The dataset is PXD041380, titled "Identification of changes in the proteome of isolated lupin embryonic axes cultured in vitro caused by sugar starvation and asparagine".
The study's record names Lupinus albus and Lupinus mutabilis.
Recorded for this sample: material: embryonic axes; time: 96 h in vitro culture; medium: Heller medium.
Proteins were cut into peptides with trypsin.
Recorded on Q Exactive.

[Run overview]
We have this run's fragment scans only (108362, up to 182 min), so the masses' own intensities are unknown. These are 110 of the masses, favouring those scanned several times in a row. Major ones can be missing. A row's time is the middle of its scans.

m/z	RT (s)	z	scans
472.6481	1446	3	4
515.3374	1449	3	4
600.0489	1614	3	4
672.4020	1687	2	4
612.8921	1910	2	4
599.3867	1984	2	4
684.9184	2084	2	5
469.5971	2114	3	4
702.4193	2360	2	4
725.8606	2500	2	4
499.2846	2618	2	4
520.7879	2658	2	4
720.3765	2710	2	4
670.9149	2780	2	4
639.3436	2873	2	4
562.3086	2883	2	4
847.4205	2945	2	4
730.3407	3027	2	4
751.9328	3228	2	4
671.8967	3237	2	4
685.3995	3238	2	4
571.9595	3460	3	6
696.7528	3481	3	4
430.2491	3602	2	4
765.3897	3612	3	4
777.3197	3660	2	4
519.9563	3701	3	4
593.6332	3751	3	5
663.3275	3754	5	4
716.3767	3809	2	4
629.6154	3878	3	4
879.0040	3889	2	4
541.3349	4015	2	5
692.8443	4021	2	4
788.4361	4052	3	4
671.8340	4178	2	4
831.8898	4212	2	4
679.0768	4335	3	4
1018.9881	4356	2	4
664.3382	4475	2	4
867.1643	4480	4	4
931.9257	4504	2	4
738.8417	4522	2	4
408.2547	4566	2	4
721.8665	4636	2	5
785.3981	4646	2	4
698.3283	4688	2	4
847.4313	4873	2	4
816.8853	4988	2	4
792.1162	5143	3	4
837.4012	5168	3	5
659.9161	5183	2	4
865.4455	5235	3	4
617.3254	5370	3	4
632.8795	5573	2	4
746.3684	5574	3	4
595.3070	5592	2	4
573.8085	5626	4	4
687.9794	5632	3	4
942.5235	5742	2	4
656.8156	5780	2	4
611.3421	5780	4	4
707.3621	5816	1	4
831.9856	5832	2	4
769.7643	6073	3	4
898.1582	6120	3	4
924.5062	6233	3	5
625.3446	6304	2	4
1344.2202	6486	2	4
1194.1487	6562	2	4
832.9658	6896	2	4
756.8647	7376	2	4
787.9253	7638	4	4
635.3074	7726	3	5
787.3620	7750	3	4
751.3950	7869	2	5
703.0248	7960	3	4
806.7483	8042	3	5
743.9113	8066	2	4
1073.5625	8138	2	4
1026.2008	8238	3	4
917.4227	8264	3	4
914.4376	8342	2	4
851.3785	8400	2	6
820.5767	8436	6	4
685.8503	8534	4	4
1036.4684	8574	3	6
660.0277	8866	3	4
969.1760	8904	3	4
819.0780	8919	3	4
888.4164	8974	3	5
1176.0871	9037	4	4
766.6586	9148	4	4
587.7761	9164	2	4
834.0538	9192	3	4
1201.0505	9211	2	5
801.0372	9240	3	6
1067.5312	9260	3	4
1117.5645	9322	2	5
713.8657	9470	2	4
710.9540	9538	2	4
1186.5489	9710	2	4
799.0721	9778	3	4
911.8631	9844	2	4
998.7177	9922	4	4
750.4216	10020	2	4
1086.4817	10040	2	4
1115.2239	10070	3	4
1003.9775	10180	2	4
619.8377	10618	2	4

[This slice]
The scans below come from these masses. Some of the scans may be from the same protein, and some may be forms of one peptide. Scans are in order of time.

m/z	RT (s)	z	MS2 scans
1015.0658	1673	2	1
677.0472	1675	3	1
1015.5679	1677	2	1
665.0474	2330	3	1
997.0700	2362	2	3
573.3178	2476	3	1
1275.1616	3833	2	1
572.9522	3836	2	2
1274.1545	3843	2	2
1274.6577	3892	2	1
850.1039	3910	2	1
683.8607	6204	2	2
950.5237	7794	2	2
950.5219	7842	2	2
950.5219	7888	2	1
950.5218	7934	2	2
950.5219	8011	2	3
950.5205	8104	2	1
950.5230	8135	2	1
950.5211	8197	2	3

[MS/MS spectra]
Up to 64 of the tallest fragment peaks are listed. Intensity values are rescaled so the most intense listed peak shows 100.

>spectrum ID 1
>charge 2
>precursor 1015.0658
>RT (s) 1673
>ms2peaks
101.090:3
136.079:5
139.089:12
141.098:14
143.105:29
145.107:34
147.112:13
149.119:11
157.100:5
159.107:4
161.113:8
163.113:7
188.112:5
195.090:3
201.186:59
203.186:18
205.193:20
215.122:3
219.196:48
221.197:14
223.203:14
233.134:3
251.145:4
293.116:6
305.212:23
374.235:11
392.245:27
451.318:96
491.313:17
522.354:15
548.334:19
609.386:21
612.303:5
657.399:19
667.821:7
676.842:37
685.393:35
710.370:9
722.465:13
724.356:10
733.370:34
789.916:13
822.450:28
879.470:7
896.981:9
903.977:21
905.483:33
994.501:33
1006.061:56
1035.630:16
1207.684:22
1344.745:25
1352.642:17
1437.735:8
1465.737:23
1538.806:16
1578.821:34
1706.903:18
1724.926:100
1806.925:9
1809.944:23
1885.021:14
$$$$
Sequence: [iTRAQ8plex]-SVGHHGDTQELIK[iTRAQ8plex], 99%
Protein: Purple acid phosphatase (Lalb_Chr05g0221491, A0A6A5MIQ7, Lupinus albus)
Assigned peaks: intact tag = 305.212, b1+ = 392.245, y1+ = 451.318, b2+ = 491.313, b3+ = 548.334, b9++ = 612.303, a4+ = 657.399, b10-H2O++ = 667.821, b4+ = 685.393, b11-H2O++ = 724.356, b11++ = 733.370, b12++ = 789.916, b5+ = 822.450, b6+ = 879.470, b7+ = 994.501, precursor-H2O++ = 1006.061, y6+ = 1035.630, y8+ = 1207.684, y9+ = 1344.745, b10+ = 1352.642, a11+ = 1437.735, b11+ = 1465.737, y11+ = 1538.806, b12+ = 1578.821

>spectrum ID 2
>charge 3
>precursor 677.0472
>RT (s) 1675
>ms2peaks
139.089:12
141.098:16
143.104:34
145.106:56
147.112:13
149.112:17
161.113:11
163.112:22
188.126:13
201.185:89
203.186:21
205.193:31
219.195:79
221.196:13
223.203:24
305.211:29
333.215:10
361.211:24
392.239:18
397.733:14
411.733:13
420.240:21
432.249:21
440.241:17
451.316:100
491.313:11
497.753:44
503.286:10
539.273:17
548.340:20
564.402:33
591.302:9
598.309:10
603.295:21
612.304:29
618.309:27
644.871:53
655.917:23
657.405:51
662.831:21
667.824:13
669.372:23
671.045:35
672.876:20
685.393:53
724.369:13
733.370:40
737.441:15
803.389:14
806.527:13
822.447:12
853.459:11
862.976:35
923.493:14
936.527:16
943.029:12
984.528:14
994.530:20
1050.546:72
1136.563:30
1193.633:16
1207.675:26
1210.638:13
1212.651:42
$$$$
Same neutral mass as scan 1, at another charge and at about the same time. The peaks in common include scan 1's b2+, b3+, b4+, b5+, b9++, b11++, y1+ and y8+.
Sequence: [iTRAQ8plex]-SVGHHGDTQELIK[iTRAQ8plex], 99%
Protein: Purple acid phosphatase (Lalb_Chr05g0221491, A0A6A5MIQ7, Lupinus albus)
Assigned peaks: intact tag = 305.211, b1+ = 392.239, b5++ = 411.733, b6++ = 440.241, y1+ = 451.316, b2+ = 491.313, b7++ = 497.753, b8-H2O++ = 539.273, b3+ = 548.340, y2+ = 564.402, b9-H2O++ = 603.295, b9++ = 612.304, b10-H2O++ = 667.824, precursor-H2O+++ = 671.045, y9++ = 672.876, b4+ = 685.393, b11-H2O++ = 724.369, b11++ = 733.370, y4+ = 806.527, b5+ = 822.447, y8+ = 1207.675

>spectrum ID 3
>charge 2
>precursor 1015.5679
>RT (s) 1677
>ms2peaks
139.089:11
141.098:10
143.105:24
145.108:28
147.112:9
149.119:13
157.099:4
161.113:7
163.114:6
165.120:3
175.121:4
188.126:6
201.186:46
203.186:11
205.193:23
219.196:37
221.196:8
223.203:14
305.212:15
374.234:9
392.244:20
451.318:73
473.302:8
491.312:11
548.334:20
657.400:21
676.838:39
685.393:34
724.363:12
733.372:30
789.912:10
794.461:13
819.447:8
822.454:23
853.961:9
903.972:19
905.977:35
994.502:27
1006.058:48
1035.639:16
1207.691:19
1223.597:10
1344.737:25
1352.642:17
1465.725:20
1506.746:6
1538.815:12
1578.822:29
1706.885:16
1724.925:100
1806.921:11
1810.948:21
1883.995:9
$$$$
Sequence: [iTRAQ8plex]-SVGHHGDTQELIK[iTRAQ8plex] picked at isotope +1, 99%
Protein: Purple acid phosphatase (Lalb_Chr05g0221491, A0A6A5MIQ7, Lupinus albus)
Assigned peaks: intact tag = 305.212, b1+ = 392.244, y1+ = 451.318, b2-H2O+ = 473.302, b2+ = 491.312, b3+ = 548.334, a4+ = 657.400, b10++ = 676.838, b4+ = 685.393, b11-H2O++ = 724.363, b11++ = 733.372, b12++ = 789.912, a5+ = 794.461, y12++ = 819.447, b5+ = 822.454, b7+ = 994.502, precursor-H2O++ = 1006.058, y6+ = 1035.639, y8+ = 1207.691, b9+ = 1223.597, y9+ = 1344.737, b10+ = 1352.642, b11+ = 1465.725, y11+ = 1538.815, b12+ = 1578.822

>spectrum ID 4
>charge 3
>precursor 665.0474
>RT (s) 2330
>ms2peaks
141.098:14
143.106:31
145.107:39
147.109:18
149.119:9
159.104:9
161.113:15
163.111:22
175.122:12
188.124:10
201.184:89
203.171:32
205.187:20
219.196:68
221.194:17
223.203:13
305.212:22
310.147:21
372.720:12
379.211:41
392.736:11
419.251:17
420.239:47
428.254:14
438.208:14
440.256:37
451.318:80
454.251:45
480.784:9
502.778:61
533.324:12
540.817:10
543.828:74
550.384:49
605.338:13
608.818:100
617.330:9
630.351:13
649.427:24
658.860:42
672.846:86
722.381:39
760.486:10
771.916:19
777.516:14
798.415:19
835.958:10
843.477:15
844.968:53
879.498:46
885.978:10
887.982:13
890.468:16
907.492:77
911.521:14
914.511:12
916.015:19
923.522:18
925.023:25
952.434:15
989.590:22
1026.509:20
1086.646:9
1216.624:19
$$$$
Sequence: [iTRAQ8plex]-DRAPYPPDQVVK[iTRAQ8plex], 99%
Protein: Putative nucleophile aminohydrolase (Lalb_Chr20g0121941, A0A6A4NI06, Lupinus albus)
Assigned peaks: intact tag = 305.212, b4++ = 372.720, b1+ = 420.239, y1+ = 451.318, b5++ = 454.251, b6++ = 502.778, y7++ = 543.828, y2+ = 550.384, b8++ = 608.818, b3-NH3+ = 630.351, b9++ = 672.846, b10++ = 722.381, y4-NH3+ = 760.486, b11++ = 771.916, y4+ = 777.516, a5+ = 879.498, b5-NH3+ = 890.468, b5+ = 907.492, y6+ = 989.590, y7+ = 1086.646, b8+ = 1216.624

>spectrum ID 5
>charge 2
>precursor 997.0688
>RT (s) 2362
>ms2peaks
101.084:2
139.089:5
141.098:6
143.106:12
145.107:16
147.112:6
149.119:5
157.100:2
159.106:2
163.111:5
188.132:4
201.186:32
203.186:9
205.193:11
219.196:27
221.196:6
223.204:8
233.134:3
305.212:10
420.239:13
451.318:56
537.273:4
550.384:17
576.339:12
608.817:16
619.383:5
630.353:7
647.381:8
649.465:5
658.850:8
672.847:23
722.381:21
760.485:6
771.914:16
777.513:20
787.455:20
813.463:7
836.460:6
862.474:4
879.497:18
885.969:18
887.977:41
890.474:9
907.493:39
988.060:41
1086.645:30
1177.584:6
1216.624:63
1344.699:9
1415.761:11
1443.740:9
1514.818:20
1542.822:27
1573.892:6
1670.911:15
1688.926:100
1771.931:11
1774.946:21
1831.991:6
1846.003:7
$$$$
Same neutral mass as scan 4, in a different charge state. The peaks in common include scan 4's b8++, b9++, b10++, b11++, y1+, y2+, y4+ and y7+.
Sequence: [iTRAQ8plex]-DRAPYPPDQVVK[iTRAQ8plex], 99%
Protein: Putative nucleophile aminohydrolase (Lalb_Chr20g0121941, A0A6A4NI06, Lupinus albus)
Assigned peaks: intact tag = 305.212, b1+ = 420.239, y1+ = 451.318, y2+ = 550.384, b2+ = 576.339, b8++ = 608.817, a3+ = 619.383, b3-NH3+ = 630.353, b3+ = 647.381, b9++ = 672.847, b10++ = 722.381, y4-NH3+ = 760.485, b11++ = 771.914, y4+ = 777.513, y11++ = 787.455, a5+ = 879.497, b5-NH3+ = 890.474, b5+ = 907.493, precursor-H2O++ = 988.060, y7+ = 1086.645, b8+ = 1216.624, a10+ = 1415.761, b10+ = 1443.740, a11+ = 1514.818, b11+ = 1542.822, y11+ = 1573.892

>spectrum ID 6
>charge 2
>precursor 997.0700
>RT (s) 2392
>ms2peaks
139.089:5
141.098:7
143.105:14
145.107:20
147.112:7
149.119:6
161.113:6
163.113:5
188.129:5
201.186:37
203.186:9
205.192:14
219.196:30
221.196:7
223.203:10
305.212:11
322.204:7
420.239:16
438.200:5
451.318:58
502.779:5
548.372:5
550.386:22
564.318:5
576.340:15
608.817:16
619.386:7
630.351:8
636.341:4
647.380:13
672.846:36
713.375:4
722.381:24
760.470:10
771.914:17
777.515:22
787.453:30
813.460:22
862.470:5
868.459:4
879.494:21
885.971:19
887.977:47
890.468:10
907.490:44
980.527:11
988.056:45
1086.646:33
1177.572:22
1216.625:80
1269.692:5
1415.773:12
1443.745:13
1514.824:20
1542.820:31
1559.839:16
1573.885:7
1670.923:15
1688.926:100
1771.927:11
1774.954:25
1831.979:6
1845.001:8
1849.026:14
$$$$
The same precursor as scan 5. Shared peaks include scan 5's b10++, b11+, b11++, y1+, y2+, y4+, y7+ and y11++.
Sequence: [iTRAQ8plex]-DRAPYPPDQVVK[iTRAQ8plex], 99%
Protein: Putative nucleophile aminohydrolase (Lalb_Chr20g0121941, A0A6A4NI06, Lupinus albus)
Assigned peaks: intact tag = 305.212, b1+ = 420.239, internal-PPDQ = 438.200, y1+ = 451.318, b6++ = 502.779, y2+ = 550.386, b2+ = 576.340, b8++ = 608.817, a3+ = 619.386, b3-NH3+ = 630.351, b3+ = 647.380, b9++ = 672.846, b10-H2O++ = 713.375, b10++ = 722.381, b11++ = 771.914, y4+ = 777.515, y11++ = 787.453, a5+ = 879.494, b5-NH3+ = 890.468, b5+ = 907.490, precursor-H2O++ = 988.056, y7+ = 1086.646, b8+ = 1216.625, b10+ = 1443.745, a11+ = 1514.824, b11+ = 1542.820

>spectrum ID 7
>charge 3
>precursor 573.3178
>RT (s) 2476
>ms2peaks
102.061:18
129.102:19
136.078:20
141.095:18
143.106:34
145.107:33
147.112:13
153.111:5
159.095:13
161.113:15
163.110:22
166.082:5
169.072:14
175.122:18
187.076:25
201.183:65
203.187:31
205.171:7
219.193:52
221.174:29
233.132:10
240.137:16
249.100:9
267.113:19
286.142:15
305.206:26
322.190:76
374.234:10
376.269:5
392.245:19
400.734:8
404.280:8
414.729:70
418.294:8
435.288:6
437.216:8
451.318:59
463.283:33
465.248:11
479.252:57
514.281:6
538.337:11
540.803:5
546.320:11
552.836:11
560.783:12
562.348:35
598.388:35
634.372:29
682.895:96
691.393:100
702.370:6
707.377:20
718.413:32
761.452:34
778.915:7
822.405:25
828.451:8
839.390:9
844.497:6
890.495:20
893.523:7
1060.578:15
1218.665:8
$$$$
Sequence: [iTRAQ8plex]-SAVEHEYFK[iTRAQ8plex], 99%
Protein: cyclin-dependent kinase (Lalb_Chr18g0058351, A0A6A4P5E8, Lupinus albus)
Assigned peaks: imm(Y) = 136.078, b1+ = 392.245, b5++ = 414.729, a2+ = 435.288, internal-AVEH = 437.216, y1+ = 451.318, b2+ = 463.283, b6++ = 479.252, y5++ = 514.281, b7++ = 560.783, b3+ = 562.348, y2+ = 598.388, b4+ = 691.393, y3+ = 761.452, b5+ = 828.451, y4+ = 890.495

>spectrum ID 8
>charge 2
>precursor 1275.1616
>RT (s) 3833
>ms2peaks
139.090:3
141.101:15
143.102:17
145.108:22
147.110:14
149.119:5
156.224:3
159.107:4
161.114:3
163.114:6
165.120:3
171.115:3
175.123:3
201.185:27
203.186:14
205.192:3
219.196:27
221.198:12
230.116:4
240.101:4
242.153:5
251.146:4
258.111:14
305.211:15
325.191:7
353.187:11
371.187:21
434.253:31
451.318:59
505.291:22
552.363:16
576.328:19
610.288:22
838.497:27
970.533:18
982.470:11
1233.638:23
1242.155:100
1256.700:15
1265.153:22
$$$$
Sequence: [iTRAQ8plex]-EAAMM[Oxidation]QATENQALGTTQK[iTRAQ8plex] picked at isotope +2, 45% / [iTRAQ8plex]-EAAM[Oxidation]MQATENQALGTTQK[iTRAQ8plex] picked at isotope +2, 30%
The site of the modification is ambiguous.
Protein: Putative Seed maturation protein (Lalb_Chr06g0162901, A0A6A4QD11, Lupinus albus), if the peptide is right
Assigned peaks (first sequence): intact tag = 305.211, b1+ = 434.253, y1+ = 451.318, b2+ = 505.291, b3+ = 576.328, y5+ = 838.497, b6+ = 982.470, precursor-CH4SO++ = 1242.155, precursor-H2O++ = 1265.153

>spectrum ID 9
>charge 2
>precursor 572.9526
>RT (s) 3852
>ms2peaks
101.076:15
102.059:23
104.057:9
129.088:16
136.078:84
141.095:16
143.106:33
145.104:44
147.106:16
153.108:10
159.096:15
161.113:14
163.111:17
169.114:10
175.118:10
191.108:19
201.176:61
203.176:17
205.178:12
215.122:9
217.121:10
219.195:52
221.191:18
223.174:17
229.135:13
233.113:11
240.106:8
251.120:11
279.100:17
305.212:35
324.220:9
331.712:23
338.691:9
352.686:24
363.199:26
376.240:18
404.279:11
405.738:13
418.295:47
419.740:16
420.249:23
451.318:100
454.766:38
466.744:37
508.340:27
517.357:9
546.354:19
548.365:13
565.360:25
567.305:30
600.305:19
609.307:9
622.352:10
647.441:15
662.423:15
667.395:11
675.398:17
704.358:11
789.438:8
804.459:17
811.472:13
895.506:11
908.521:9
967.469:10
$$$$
Sequence: unassigned

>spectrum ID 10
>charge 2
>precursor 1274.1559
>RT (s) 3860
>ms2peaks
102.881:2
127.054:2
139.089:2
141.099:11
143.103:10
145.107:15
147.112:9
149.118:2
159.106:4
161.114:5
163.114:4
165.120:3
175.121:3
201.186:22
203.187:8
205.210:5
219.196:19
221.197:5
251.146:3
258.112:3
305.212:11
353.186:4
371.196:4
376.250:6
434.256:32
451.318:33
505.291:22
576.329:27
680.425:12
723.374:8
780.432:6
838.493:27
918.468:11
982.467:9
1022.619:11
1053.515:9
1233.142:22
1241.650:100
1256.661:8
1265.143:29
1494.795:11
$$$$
Sequence: [iTRAQ8plex]-EAAM[Oxidation]MQATENQALGTTQK[iTRAQ8plex], 90% / [iTRAQ8plex]-EAAMM[Oxidation]QATENQALGTTQK[iTRAQ8plex], 10%
The site of the modification is ambiguous.
Protein: Putative Seed maturation protein (Lalb_Chr06g0162901, A0A6A4QD11, Lupinus albus)
Assigned peaks (first sequence): intact tag = 305.212, b1+ = 434.256, y1+ = 451.318, b2+ = 505.291, b3+ = 576.329, y3+ = 680.425, b4+ = 723.374, y5+ = 838.493, b6-CH4SO+ = 918.468, b6+ = 982.467, y7+ = 1022.619, b7+ = 1053.515, precursor-H2O++ = 1265.143, y11+ = 1494.795

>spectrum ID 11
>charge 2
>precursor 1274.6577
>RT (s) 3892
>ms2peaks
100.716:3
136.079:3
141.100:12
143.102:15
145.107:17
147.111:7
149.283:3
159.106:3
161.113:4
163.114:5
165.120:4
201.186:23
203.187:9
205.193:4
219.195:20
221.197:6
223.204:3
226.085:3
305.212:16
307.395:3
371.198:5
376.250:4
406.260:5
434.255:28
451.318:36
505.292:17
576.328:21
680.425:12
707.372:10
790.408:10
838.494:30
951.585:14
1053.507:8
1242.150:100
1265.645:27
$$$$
Sequence: [iTRAQ8plex]-EAAMM[Oxidation]QATENQALGTTQK[iTRAQ8plex] picked at isotope +1, 95%
Protein: Putative Seed maturation protein (Lalb_Chr06g0162901, A0A6A4QD11, Lupinus albus)
Assigned peaks: intact tag = 305.212, a1+ = 406.260, b1+ = 434.255, y1+ = 451.318, b2+ = 505.292, b3+ = 576.328, y3+ = 680.425, b4+ = 707.372, b5-CH4SO+ = 790.408, y5+ = 838.494, y6+ = 951.585, b7+ = 1053.507, precursor-CH4SO++ = 1242.150, precursor-NH3++ = 1265.645

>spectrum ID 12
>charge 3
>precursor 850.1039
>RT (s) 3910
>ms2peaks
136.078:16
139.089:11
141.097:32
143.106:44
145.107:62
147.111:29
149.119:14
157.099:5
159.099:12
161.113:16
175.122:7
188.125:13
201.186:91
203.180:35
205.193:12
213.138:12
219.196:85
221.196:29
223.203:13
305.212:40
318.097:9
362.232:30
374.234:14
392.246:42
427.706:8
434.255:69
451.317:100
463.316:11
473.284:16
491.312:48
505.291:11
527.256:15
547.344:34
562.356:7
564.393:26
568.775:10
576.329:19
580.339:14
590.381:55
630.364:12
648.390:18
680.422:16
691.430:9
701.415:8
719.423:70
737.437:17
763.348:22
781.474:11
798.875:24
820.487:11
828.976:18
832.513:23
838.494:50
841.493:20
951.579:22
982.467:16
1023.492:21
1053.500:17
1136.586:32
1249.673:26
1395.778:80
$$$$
Sequence: [iTRAQ8plex]-EAAMM[Oxidation]QATENQALGTTQK[iTRAQ8plex] picked at isotope +1, 50% / [iTRAQ8plex]-EAAM[Oxidation]MQATENQALGTTQK[iTRAQ8plex] picked at isotope +1, 45%
The site of the modification is ambiguous.
Protein: Putative Seed maturation protein (Lalb_Chr06g0162901, A0A6A4QD11, Lupinus albus)
Assigned peaks (first sequence): intact tag = 305.212, b1+ = 434.255, y1+ = 451.317, b2+ = 505.291, b3+ = 576.329, y3+ = 680.422, y4+ = 781.474, y5-H2O+ = 820.487, y5+ = 838.494, y6+ = 951.579, b6+ = 982.467, b7+ = 1053.500

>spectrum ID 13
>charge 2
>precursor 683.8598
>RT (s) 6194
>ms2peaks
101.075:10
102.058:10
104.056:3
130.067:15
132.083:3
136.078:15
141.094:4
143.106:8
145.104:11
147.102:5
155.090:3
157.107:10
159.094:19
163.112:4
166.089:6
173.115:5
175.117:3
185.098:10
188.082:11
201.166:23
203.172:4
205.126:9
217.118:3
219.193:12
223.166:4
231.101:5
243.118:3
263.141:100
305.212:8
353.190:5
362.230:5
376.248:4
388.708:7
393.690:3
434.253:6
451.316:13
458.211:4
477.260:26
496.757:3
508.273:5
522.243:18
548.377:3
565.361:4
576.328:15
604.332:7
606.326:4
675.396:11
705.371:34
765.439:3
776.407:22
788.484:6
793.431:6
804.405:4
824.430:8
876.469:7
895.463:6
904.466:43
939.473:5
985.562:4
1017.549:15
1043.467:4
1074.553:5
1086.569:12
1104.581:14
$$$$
Sequence: [iTRAQ8plex]-GDVEAQLSPF, 99%
Protein: Purple acid phosphatase (Lalb_Chr05g0221491, A0A6A5MIQ7, Lupinus albus)
Assigned peaks: y1+ = 166.089, y2+ = 263.141, intact tag = 305.212, b1+ = 362.230, b2+ = 477.260, b3+ = 576.328, b4+ = 705.371, b5+ = 776.407, a6+ = 876.469, b6+ = 904.466, b7+ = 1017.549, b8-H2O+ = 1086.569, b8+ = 1104.581

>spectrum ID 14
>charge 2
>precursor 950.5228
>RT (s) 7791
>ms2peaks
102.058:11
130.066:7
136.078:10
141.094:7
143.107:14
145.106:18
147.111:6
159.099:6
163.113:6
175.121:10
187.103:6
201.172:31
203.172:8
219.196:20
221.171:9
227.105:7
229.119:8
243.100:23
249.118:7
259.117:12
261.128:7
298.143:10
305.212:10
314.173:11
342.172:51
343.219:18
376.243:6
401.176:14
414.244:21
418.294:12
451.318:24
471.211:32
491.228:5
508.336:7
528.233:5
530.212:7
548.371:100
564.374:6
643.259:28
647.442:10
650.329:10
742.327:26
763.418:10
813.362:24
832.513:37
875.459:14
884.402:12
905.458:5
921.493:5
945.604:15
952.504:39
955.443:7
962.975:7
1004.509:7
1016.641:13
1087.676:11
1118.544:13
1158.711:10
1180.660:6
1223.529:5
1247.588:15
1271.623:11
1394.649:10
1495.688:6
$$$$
Sequence: [Acetyl]-AEVEGDVAAAIGQVPK[iTRAQ8plex], 99%
Protein: Putative ribosomal protein S19/S15 (Lalb_Chr16g0387631, A0A6A4P7G3, Lupinus albus)
Assigned peaks: internal-EV = 229.119, b2+ = 243.100, intact tag = 305.212, a3+ = 314.173, b3+ = 342.172, y1+ = 451.318, b4+ = 471.211, b5+ = 528.233, y2+ = 548.371, b6+ = 643.259, y3+ = 647.442, b7+ = 742.327, b8+ = 813.362, y5+ = 832.513, b9+ = 884.402, y6+ = 945.604, b10+ = 955.443, y7+ = 1016.641, y8+ = 1087.676, y9+ = 1158.711

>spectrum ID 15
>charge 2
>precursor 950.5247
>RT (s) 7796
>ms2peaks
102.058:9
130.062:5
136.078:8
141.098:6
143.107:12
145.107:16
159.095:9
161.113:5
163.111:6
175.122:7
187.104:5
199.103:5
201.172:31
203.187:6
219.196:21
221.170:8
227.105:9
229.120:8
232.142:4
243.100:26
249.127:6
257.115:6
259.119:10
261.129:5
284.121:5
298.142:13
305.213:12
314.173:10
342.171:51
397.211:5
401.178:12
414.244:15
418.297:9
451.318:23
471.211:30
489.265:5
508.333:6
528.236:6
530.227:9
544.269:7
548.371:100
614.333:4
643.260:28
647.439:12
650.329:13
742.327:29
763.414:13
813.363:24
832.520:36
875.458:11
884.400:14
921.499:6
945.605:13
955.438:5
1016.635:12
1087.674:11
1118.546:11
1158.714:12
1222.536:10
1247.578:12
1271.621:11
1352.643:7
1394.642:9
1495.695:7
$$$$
Same precursor as scan 14 and at about the same time. The peaks in common include that scan's y1+, y2+, y3+, y5+, y6+, y7+, y8+ and y9+.
Sequence: [Acetyl]-AEVEGDVAAAIGQVPK[iTRAQ8plex], 99%
Protein: Putative ribosomal protein S19/S15 (Lalb_Chr16g0387631, A0A6A4P7G3, Lupinus albus)
Assigned peaks: internal-EV = 229.120, b2+ = 243.100, intact tag = 305.213, a3+ = 314.173, b3+ = 342.171, y1+ = 451.318, b4+ = 471.211, b5+ = 528.236, y2+ = 548.371, b6+ = 643.260, y3+ = 647.439, b7+ = 742.327, b8+ = 813.363, y5+ = 832.520, b9+ = 884.400, y6+ = 945.605, b10+ = 955.438, y7+ = 1016.635, y8+ = 1087.674, y9+ = 1158.714

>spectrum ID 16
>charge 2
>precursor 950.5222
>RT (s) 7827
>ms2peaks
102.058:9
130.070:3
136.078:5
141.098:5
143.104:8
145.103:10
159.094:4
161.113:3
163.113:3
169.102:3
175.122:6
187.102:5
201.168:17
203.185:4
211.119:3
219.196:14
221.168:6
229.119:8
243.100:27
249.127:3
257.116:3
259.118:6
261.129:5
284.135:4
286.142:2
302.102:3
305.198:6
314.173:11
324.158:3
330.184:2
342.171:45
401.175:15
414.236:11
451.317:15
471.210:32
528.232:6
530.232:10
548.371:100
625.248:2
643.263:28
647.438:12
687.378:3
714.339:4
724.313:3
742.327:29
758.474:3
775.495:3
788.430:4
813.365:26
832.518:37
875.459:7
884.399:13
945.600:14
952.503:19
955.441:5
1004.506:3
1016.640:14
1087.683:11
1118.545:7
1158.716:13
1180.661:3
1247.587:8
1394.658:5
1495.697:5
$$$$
Same precursor as scan 14. Shared peaks include that scan's y1+, y2+, y3+, y5+, y6+, y7+, y8+ and y9+.
Sequence: [Acetyl]-AEVEGDVAAAIGQVPK[iTRAQ8plex], 99%
Protein: Putative ribosomal protein S19/S15 (Lalb_Chr16g0387631, A0A6A4P7G3, Lupinus albus)
Assigned peaks: internal-EV = 229.119, b2+ = 243.100, internal-VEG = 286.142, a3+ = 314.173, b3-H2O+ = 324.158, b3+ = 342.171, y1+ = 451.317, b4+ = 471.210, b5+ = 528.232, y2+ = 548.371, b6-H2O+ = 625.248, b6+ = 643.263, y3+ = 647.438, b7-H2O+ = 724.313, b7+ = 742.327, y4-NH3+ = 758.474, y4+ = 775.495, b8+ = 813.365, y5+ = 832.518, b9+ = 884.399, y6+ = 945.600, b10+ = 955.441, y7+ = 1016.640, y8+ = 1087.683, y9+ = 1158.716

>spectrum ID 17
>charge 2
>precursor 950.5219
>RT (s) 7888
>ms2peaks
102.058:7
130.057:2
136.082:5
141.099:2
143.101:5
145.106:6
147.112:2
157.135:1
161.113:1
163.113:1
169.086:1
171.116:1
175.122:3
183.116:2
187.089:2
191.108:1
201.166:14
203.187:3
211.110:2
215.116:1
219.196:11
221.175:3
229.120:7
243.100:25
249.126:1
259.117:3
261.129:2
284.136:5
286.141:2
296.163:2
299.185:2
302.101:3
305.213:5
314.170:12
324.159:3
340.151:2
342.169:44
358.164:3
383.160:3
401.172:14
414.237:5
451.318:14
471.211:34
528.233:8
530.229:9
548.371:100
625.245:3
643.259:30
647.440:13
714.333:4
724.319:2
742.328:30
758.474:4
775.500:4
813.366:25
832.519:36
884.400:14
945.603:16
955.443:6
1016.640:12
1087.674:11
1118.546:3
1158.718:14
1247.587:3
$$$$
The same precursor as scan 16. Shared peaks include scan 16's y2+, y3+, y4+, y5+, y6+, y7+, y8+ and y9+.
Sequence: [Acetyl]-AEVEGDVAAAIGQVPK[iTRAQ8plex], 99%
Protein: Putative ribosomal protein S19/S15 (Lalb_Chr16g0387631, A0A6A4P7G3, Lupinus albus)
Assigned peaks: internal-EV-H2O = 211.110, internal-EV = 229.120, b2+ = 243.100, internal-VEG = 286.141, internal-EGD = 302.101, intact tag = 305.213, a3+ = 314.170, b3-H2O+ = 324.159, internal-EVE-H2O = 340.151, b3+ = 342.169, internal-EVE = 358.164, y1+ = 451.318, b4+ = 471.211, b5+ = 528.233, y2+ = 548.371, b6-H2O+ = 625.245, b6+ = 643.259, y3+ = 647.440, a7+ = 714.333, b7-H2O+ = 724.319, b7+ = 742.328, y4-NH3+ = 758.474, y4+ = 775.500, b8+ = 813.366, y5+ = 832.519, b9+ = 884.400, y6+ = 945.603, b10+ = 955.443, y7+ = 1016.640, y8+ = 1087.674, y9+ = 1158.718

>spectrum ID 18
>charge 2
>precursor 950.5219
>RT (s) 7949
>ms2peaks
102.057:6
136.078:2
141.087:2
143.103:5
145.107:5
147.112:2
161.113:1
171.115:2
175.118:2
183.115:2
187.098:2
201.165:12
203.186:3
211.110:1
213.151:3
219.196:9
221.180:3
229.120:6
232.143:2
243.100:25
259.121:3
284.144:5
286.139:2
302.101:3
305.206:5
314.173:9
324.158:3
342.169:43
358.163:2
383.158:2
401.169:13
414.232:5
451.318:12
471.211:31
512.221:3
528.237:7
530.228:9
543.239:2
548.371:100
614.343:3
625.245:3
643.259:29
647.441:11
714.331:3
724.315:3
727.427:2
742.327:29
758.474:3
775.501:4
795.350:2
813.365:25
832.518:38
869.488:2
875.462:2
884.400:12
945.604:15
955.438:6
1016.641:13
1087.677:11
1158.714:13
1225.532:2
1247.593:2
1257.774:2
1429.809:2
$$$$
The same precursor as scan 17. Recurring here: that scan's y2+, y3+, y4+, y5+, y6+, y7+, y8+ and y9+.
Sequence: [Acetyl]-AEVEGDVAAAIGQVPK[iTRAQ8plex], 99%
Protein: Putative ribosomal protein S19/S15 (Lalb_Chr16g0387631, A0A6A4P7G3, Lupinus albus)
Assigned peaks: internal-EV-H2O = 211.110, internal-EV = 229.120, b2+ = 243.100, internal-VEG = 286.139, internal-EGD = 302.101, a3+ = 314.173, b3-H2O+ = 324.158, b3+ = 342.169, internal-EVE = 358.163, internal-VEGD = 401.169, y1+ = 451.318, b4+ = 471.211, b5+ = 528.237, y2+ = 548.371, b6-H2O+ = 625.245, b6+ = 643.259, y3+ = 647.441, a7+ = 714.331, b7-H2O+ = 724.315, b7+ = 742.327, y4-NH3+ = 758.474, y4+ = 775.501, b8-H2O+ = 795.350, b8+ = 813.365, y5+ = 832.518, b9+ = 884.400, y6+ = 945.604, b10+ = 955.438, y7+ = 1016.641, y8+ = 1087.677, y9+ = 1158.714, y10+ = 1257.774

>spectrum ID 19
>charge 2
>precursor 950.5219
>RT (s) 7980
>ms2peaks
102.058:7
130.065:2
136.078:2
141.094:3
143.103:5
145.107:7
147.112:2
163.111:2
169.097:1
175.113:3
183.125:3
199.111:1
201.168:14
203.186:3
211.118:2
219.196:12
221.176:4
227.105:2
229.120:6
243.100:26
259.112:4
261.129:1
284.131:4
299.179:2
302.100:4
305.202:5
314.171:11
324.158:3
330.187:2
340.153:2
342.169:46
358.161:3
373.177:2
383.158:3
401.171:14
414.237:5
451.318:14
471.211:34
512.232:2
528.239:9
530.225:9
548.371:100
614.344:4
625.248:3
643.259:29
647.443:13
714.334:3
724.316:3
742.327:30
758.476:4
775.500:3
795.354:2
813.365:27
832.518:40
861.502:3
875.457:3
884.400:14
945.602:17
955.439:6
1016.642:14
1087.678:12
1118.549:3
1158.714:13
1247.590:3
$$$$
The same precursor as scan 17, but 2 min later. Shared peaks include scan 17's y2+, y3+, y4+, y5+, y6+, y7+, y8+ and y9+.
Sequence: [Acetyl]-AEVEGDVAAAIGQVPK[iTRAQ8plex], 99%
Protein: Putative ribosomal protein S19/S15 (Lalb_Chr16g0387631, A0A6A4P7G3, Lupinus albus)
Assigned peaks: internal-EV = 229.120, b2+ = 243.100, internal-EGD = 302.100, a3+ = 314.171, b3-H2O+ = 324.158, internal-EVE-H2O = 340.153, b3+ = 342.169, internal-EVE = 358.161, internal-VEGD = 401.171, y1+ = 451.318, b4+ = 471.211, b5+ = 528.239, y2+ = 548.371, b6-H2O+ = 625.248, b6+ = 643.259, y3+ = 647.443, a7+ = 714.334, b7-H2O+ = 724.316, b7+ = 742.327, y4-NH3+ = 758.476, y4+ = 775.500, b8-H2O+ = 795.354, b8+ = 813.365, y5+ = 832.518, b9+ = 884.400, y6+ = 945.602, b10+ = 955.439, y7+ = 1016.642, y8+ = 1087.678, y9+ = 1158.714

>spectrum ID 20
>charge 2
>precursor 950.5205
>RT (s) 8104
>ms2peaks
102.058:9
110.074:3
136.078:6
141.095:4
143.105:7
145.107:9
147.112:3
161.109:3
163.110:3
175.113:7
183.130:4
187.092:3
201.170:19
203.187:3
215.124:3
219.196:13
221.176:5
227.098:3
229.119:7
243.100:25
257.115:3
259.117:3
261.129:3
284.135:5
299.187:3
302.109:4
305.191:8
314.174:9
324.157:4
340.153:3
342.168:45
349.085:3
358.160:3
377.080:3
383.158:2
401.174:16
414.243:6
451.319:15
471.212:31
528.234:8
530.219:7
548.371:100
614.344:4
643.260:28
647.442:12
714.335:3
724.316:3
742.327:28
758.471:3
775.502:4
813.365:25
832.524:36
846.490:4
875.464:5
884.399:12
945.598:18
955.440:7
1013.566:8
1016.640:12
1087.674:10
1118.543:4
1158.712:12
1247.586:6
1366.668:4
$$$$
The same precursor as scan 17, but 4 min later. Shared peaks include that scan's y2+, y3+, y4+, y5+, y6+, y7+, y8+ and y9+.
Sequence: [Acetyl]-AEVEGDVAAAIGQVPK[iTRAQ8plex], 99%
Protein: Putative ribosomal protein S19/S15 (Lalb_Chr16g0387631, A0A6A4P7G3, Lupinus albus)
Assigned peaks: internal-EV = 229.119, b2+ = 243.100, a3+ = 314.174, b3-H2O+ = 324.157, internal-EVE-H2O = 340.153, b3+ = 342.168, internal-EVE = 358.160, y1+ = 451.319, b4+ = 471.212, b5+ = 528.234, y2+ = 548.371, b6+ = 643.260, y3+ = 647.442, a7+ = 714.335, b7-H2O+ = 724.316, b7+ = 742.327, y4-NH3+ = 758.471, y4+ = 775.502, b8+ = 813.365, y5+ = 832.524, b9+ = 884.399, y6+ = 945.598, b10+ = 955.440, y7+ = 1016.640, y8+ = 1087.674, y9+ = 1158.712

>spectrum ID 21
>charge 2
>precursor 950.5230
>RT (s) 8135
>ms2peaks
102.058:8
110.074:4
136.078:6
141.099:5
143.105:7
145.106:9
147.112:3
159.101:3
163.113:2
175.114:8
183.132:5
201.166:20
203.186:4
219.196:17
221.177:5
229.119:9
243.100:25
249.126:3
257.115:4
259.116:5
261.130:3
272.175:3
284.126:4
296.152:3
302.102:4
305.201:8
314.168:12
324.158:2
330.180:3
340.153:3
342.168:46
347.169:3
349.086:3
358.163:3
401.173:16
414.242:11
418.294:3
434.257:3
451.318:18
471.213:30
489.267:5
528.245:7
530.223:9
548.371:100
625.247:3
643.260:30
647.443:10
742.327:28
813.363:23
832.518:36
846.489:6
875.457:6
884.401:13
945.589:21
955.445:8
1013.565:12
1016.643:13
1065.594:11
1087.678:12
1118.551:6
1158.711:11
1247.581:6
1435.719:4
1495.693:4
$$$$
Same precursor as scan 14, but 6 min later. Recurring here: scan 14's b10+, y1+, y2+, y3+, y5+, y7+, y8+ and y9+.
Sequence: [Acetyl]-AEVEGDVAAAIGQVPK[iTRAQ8plex], 99%
Protein: Putative ribosomal protein S19/S15 (Lalb_Chr16g0387631, A0A6A4P7G3, Lupinus albus)
Assigned peaks: internal-EV = 229.119, b2+ = 243.100, internal-EGD = 302.102, a3+ = 314.168, b3-H2O+ = 324.158, internal-EVE-H2O = 340.153, b3+ = 342.168, internal-EVE = 358.163, y1+ = 451.318, b4+ = 471.213, y2+ = 548.371, b6-H2O+ = 625.247, b6+ = 643.260, y3+ = 647.443, b7+ = 742.327, b8+ = 813.363, y5+ = 832.518, b9+ = 884.401, b10+ = 955.445, y7+ = 1016.643, y8+ = 1087.678, y9+ = 1158.711

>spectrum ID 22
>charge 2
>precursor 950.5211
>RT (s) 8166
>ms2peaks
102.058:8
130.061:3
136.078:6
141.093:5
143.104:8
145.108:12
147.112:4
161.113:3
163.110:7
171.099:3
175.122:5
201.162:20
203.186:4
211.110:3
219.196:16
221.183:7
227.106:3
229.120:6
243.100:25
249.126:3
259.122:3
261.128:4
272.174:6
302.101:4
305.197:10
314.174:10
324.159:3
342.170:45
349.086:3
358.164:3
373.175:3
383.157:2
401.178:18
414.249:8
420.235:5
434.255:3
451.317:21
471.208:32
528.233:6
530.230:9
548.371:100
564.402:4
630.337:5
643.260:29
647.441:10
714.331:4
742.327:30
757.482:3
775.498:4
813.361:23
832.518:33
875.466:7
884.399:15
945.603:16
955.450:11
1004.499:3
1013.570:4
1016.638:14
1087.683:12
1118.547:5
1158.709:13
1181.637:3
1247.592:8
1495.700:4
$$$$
Same precursor as scan 20. Recurring here: scan 20's y2+, y3+, y4+, y5+, y6+, y7+, y8+ and y9+.
Sequence: [Acetyl]-AEVEGDVAAAIGQVPK[iTRAQ8plex], 99%
Protein: Putative ribosomal protein S19/S15 (Lalb_Chr16g0387631, A0A6A4P7G3, Lupinus albus)
Assigned peaks: internal-EV = 229.120, b2+ = 243.100, internal-EGD = 302.101, a3+ = 314.174, b3-H2O+ = 324.159, b3+ = 342.170, internal-EVE = 358.164, y1+ = 451.317, b4+ = 471.208, b5+ = 528.233, y2+ = 548.371, b6+ = 643.260, y3+ = 647.441, a7+ = 714.331, b7+ = 742.327, y4+ = 775.498, b8+ = 813.361, y5+ = 832.518, b9+ = 884.399, y6+ = 945.603, b10+ = 955.450, y7+ = 1016.638, y8+ = 1087.683, y9+ = 1158.709

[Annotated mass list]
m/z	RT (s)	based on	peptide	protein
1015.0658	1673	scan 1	[iTRAQ8plex]-SVGHHGDTQELIK[iTRAQ8plex]	Purple acid phosphatase (A0A6A5MIQ7)
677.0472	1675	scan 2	[iTRAQ8plex]-SVGHHGDTQELIK[iTRAQ8plex]	Purple acid phosphatase (A0A6A5MIQ7)
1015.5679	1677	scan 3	[iTRAQ8plex]-SVGHHGDTQELIK[iTRAQ8plex] picked at isotope +1	Purple acid phosphatase (A0A6A5MIQ7)
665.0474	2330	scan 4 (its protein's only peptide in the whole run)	[iTRAQ8plex]-DRAPYPPDQVVK[iTRAQ8plex]	Putative nucleophile aminohydrolase (A0A6A4NI06) (rests on one peptide)
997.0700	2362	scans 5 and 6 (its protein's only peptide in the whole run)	[iTRAQ8plex]-DRAPYPPDQVVK[iTRAQ8plex]	Putative nucleophile aminohydrolase (A0A6A4NI06) (rests on one peptide)
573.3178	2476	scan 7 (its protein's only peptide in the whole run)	[iTRAQ8plex]-SAVEHEYFK[iTRAQ8plex]	cyclin-dependent kinase (A0A6A4P5E8) (rests on one peptide)
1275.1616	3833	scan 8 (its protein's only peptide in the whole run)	[iTRAQ8plex]-EAAMM[Oxidation]QATENQALGTTQK[iTRAQ8plex] picked at isotope +2 (only a guess)	Putative Seed maturation protein (A0A6A4QD11), if the peptide is right (rests on one peptide)
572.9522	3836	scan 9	unknown	-
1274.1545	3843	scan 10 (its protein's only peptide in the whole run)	[iTRAQ8plex]-EAAM[Oxidation]MQATENQALGTTQK[iTRAQ8plex] (site uncertain)	Putative Seed maturation protein (A0A6A4QD11) (rests on one peptide)
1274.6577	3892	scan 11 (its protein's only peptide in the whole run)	[iTRAQ8plex]-EAAMM[Oxidation]QATENQALGTTQK[iTRAQ8plex] picked at isotope +1	Putative Seed maturation protein (A0A6A4QD11) (rests on one peptide)
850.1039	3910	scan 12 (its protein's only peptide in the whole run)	[iTRAQ8plex]-EAAMM[Oxidation]QATENQALGTTQK[iTRAQ8plex] picked at isotope +1 (site uncertain)	Putative Seed maturation protein (A0A6A4QD11) (rests on one peptide)
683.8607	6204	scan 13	[iTRAQ8plex]-GDVEAQLSPF	Purple acid phosphatase (A0A6A5MIQ7)
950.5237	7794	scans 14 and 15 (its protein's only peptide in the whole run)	[Acetyl]-AEVEGDVAAAIGQVPK[iTRAQ8plex]	Putative ribosomal protein S19/S15 (A0A6A4P7G3) (rests on one peptide)
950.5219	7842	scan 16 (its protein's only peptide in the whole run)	[Acetyl]-AEVEGDVAAAIGQVPK[iTRAQ8plex]	Putative ribosomal protein S19/S15 (A0A6A4P7G3) (rests on one peptide)
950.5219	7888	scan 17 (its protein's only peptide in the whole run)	[Acetyl]-AEVEGDVAAAIGQVPK[iTRAQ8plex]	Putative ribosomal protein S19/S15 (A0A6A4P7G3) (rests on one peptide)
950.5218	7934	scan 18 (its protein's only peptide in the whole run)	[Acetyl]-AEVEGDVAAAIGQVPK[iTRAQ8plex]	Putative ribosomal protein S19/S15 (A0A6A4P7G3) (rests on one peptide)
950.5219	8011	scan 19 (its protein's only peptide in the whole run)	[Acetyl]-AEVEGDVAAAIGQVPK[iTRAQ8plex]	Putative ribosomal protein S19/S15 (A0A6A4P7G3) (rests on one peptide)
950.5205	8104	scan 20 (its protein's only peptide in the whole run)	[Acetyl]-AEVEGDVAAAIGQVPK[iTRAQ8plex]	Putative ribosomal protein S19/S15 (A0A6A4P7G3) (rests on one peptide)
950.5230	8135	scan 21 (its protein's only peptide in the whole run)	[Acetyl]-AEVEGDVAAAIGQVPK[iTRAQ8plex]	Putative ribosomal protein S19/S15 (A0A6A4P7G3) (rests on one peptide)
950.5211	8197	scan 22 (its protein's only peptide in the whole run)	[Acetyl]-AEVEGDVAAAIGQVPK[iTRAQ8plex]	Putative ribosomal protein S19/S15 (A0A6A4P7G3) (rests on one peptide)

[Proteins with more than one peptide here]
- Scans 1, 2, 3 and 13: 2 peptides of Purple acid phosphatase (Lalb_Chr05g0221491, A0A6A5MIQ7, Lupinus albus). These scans cover residues 137-146 and 230-242 of its 342 residues.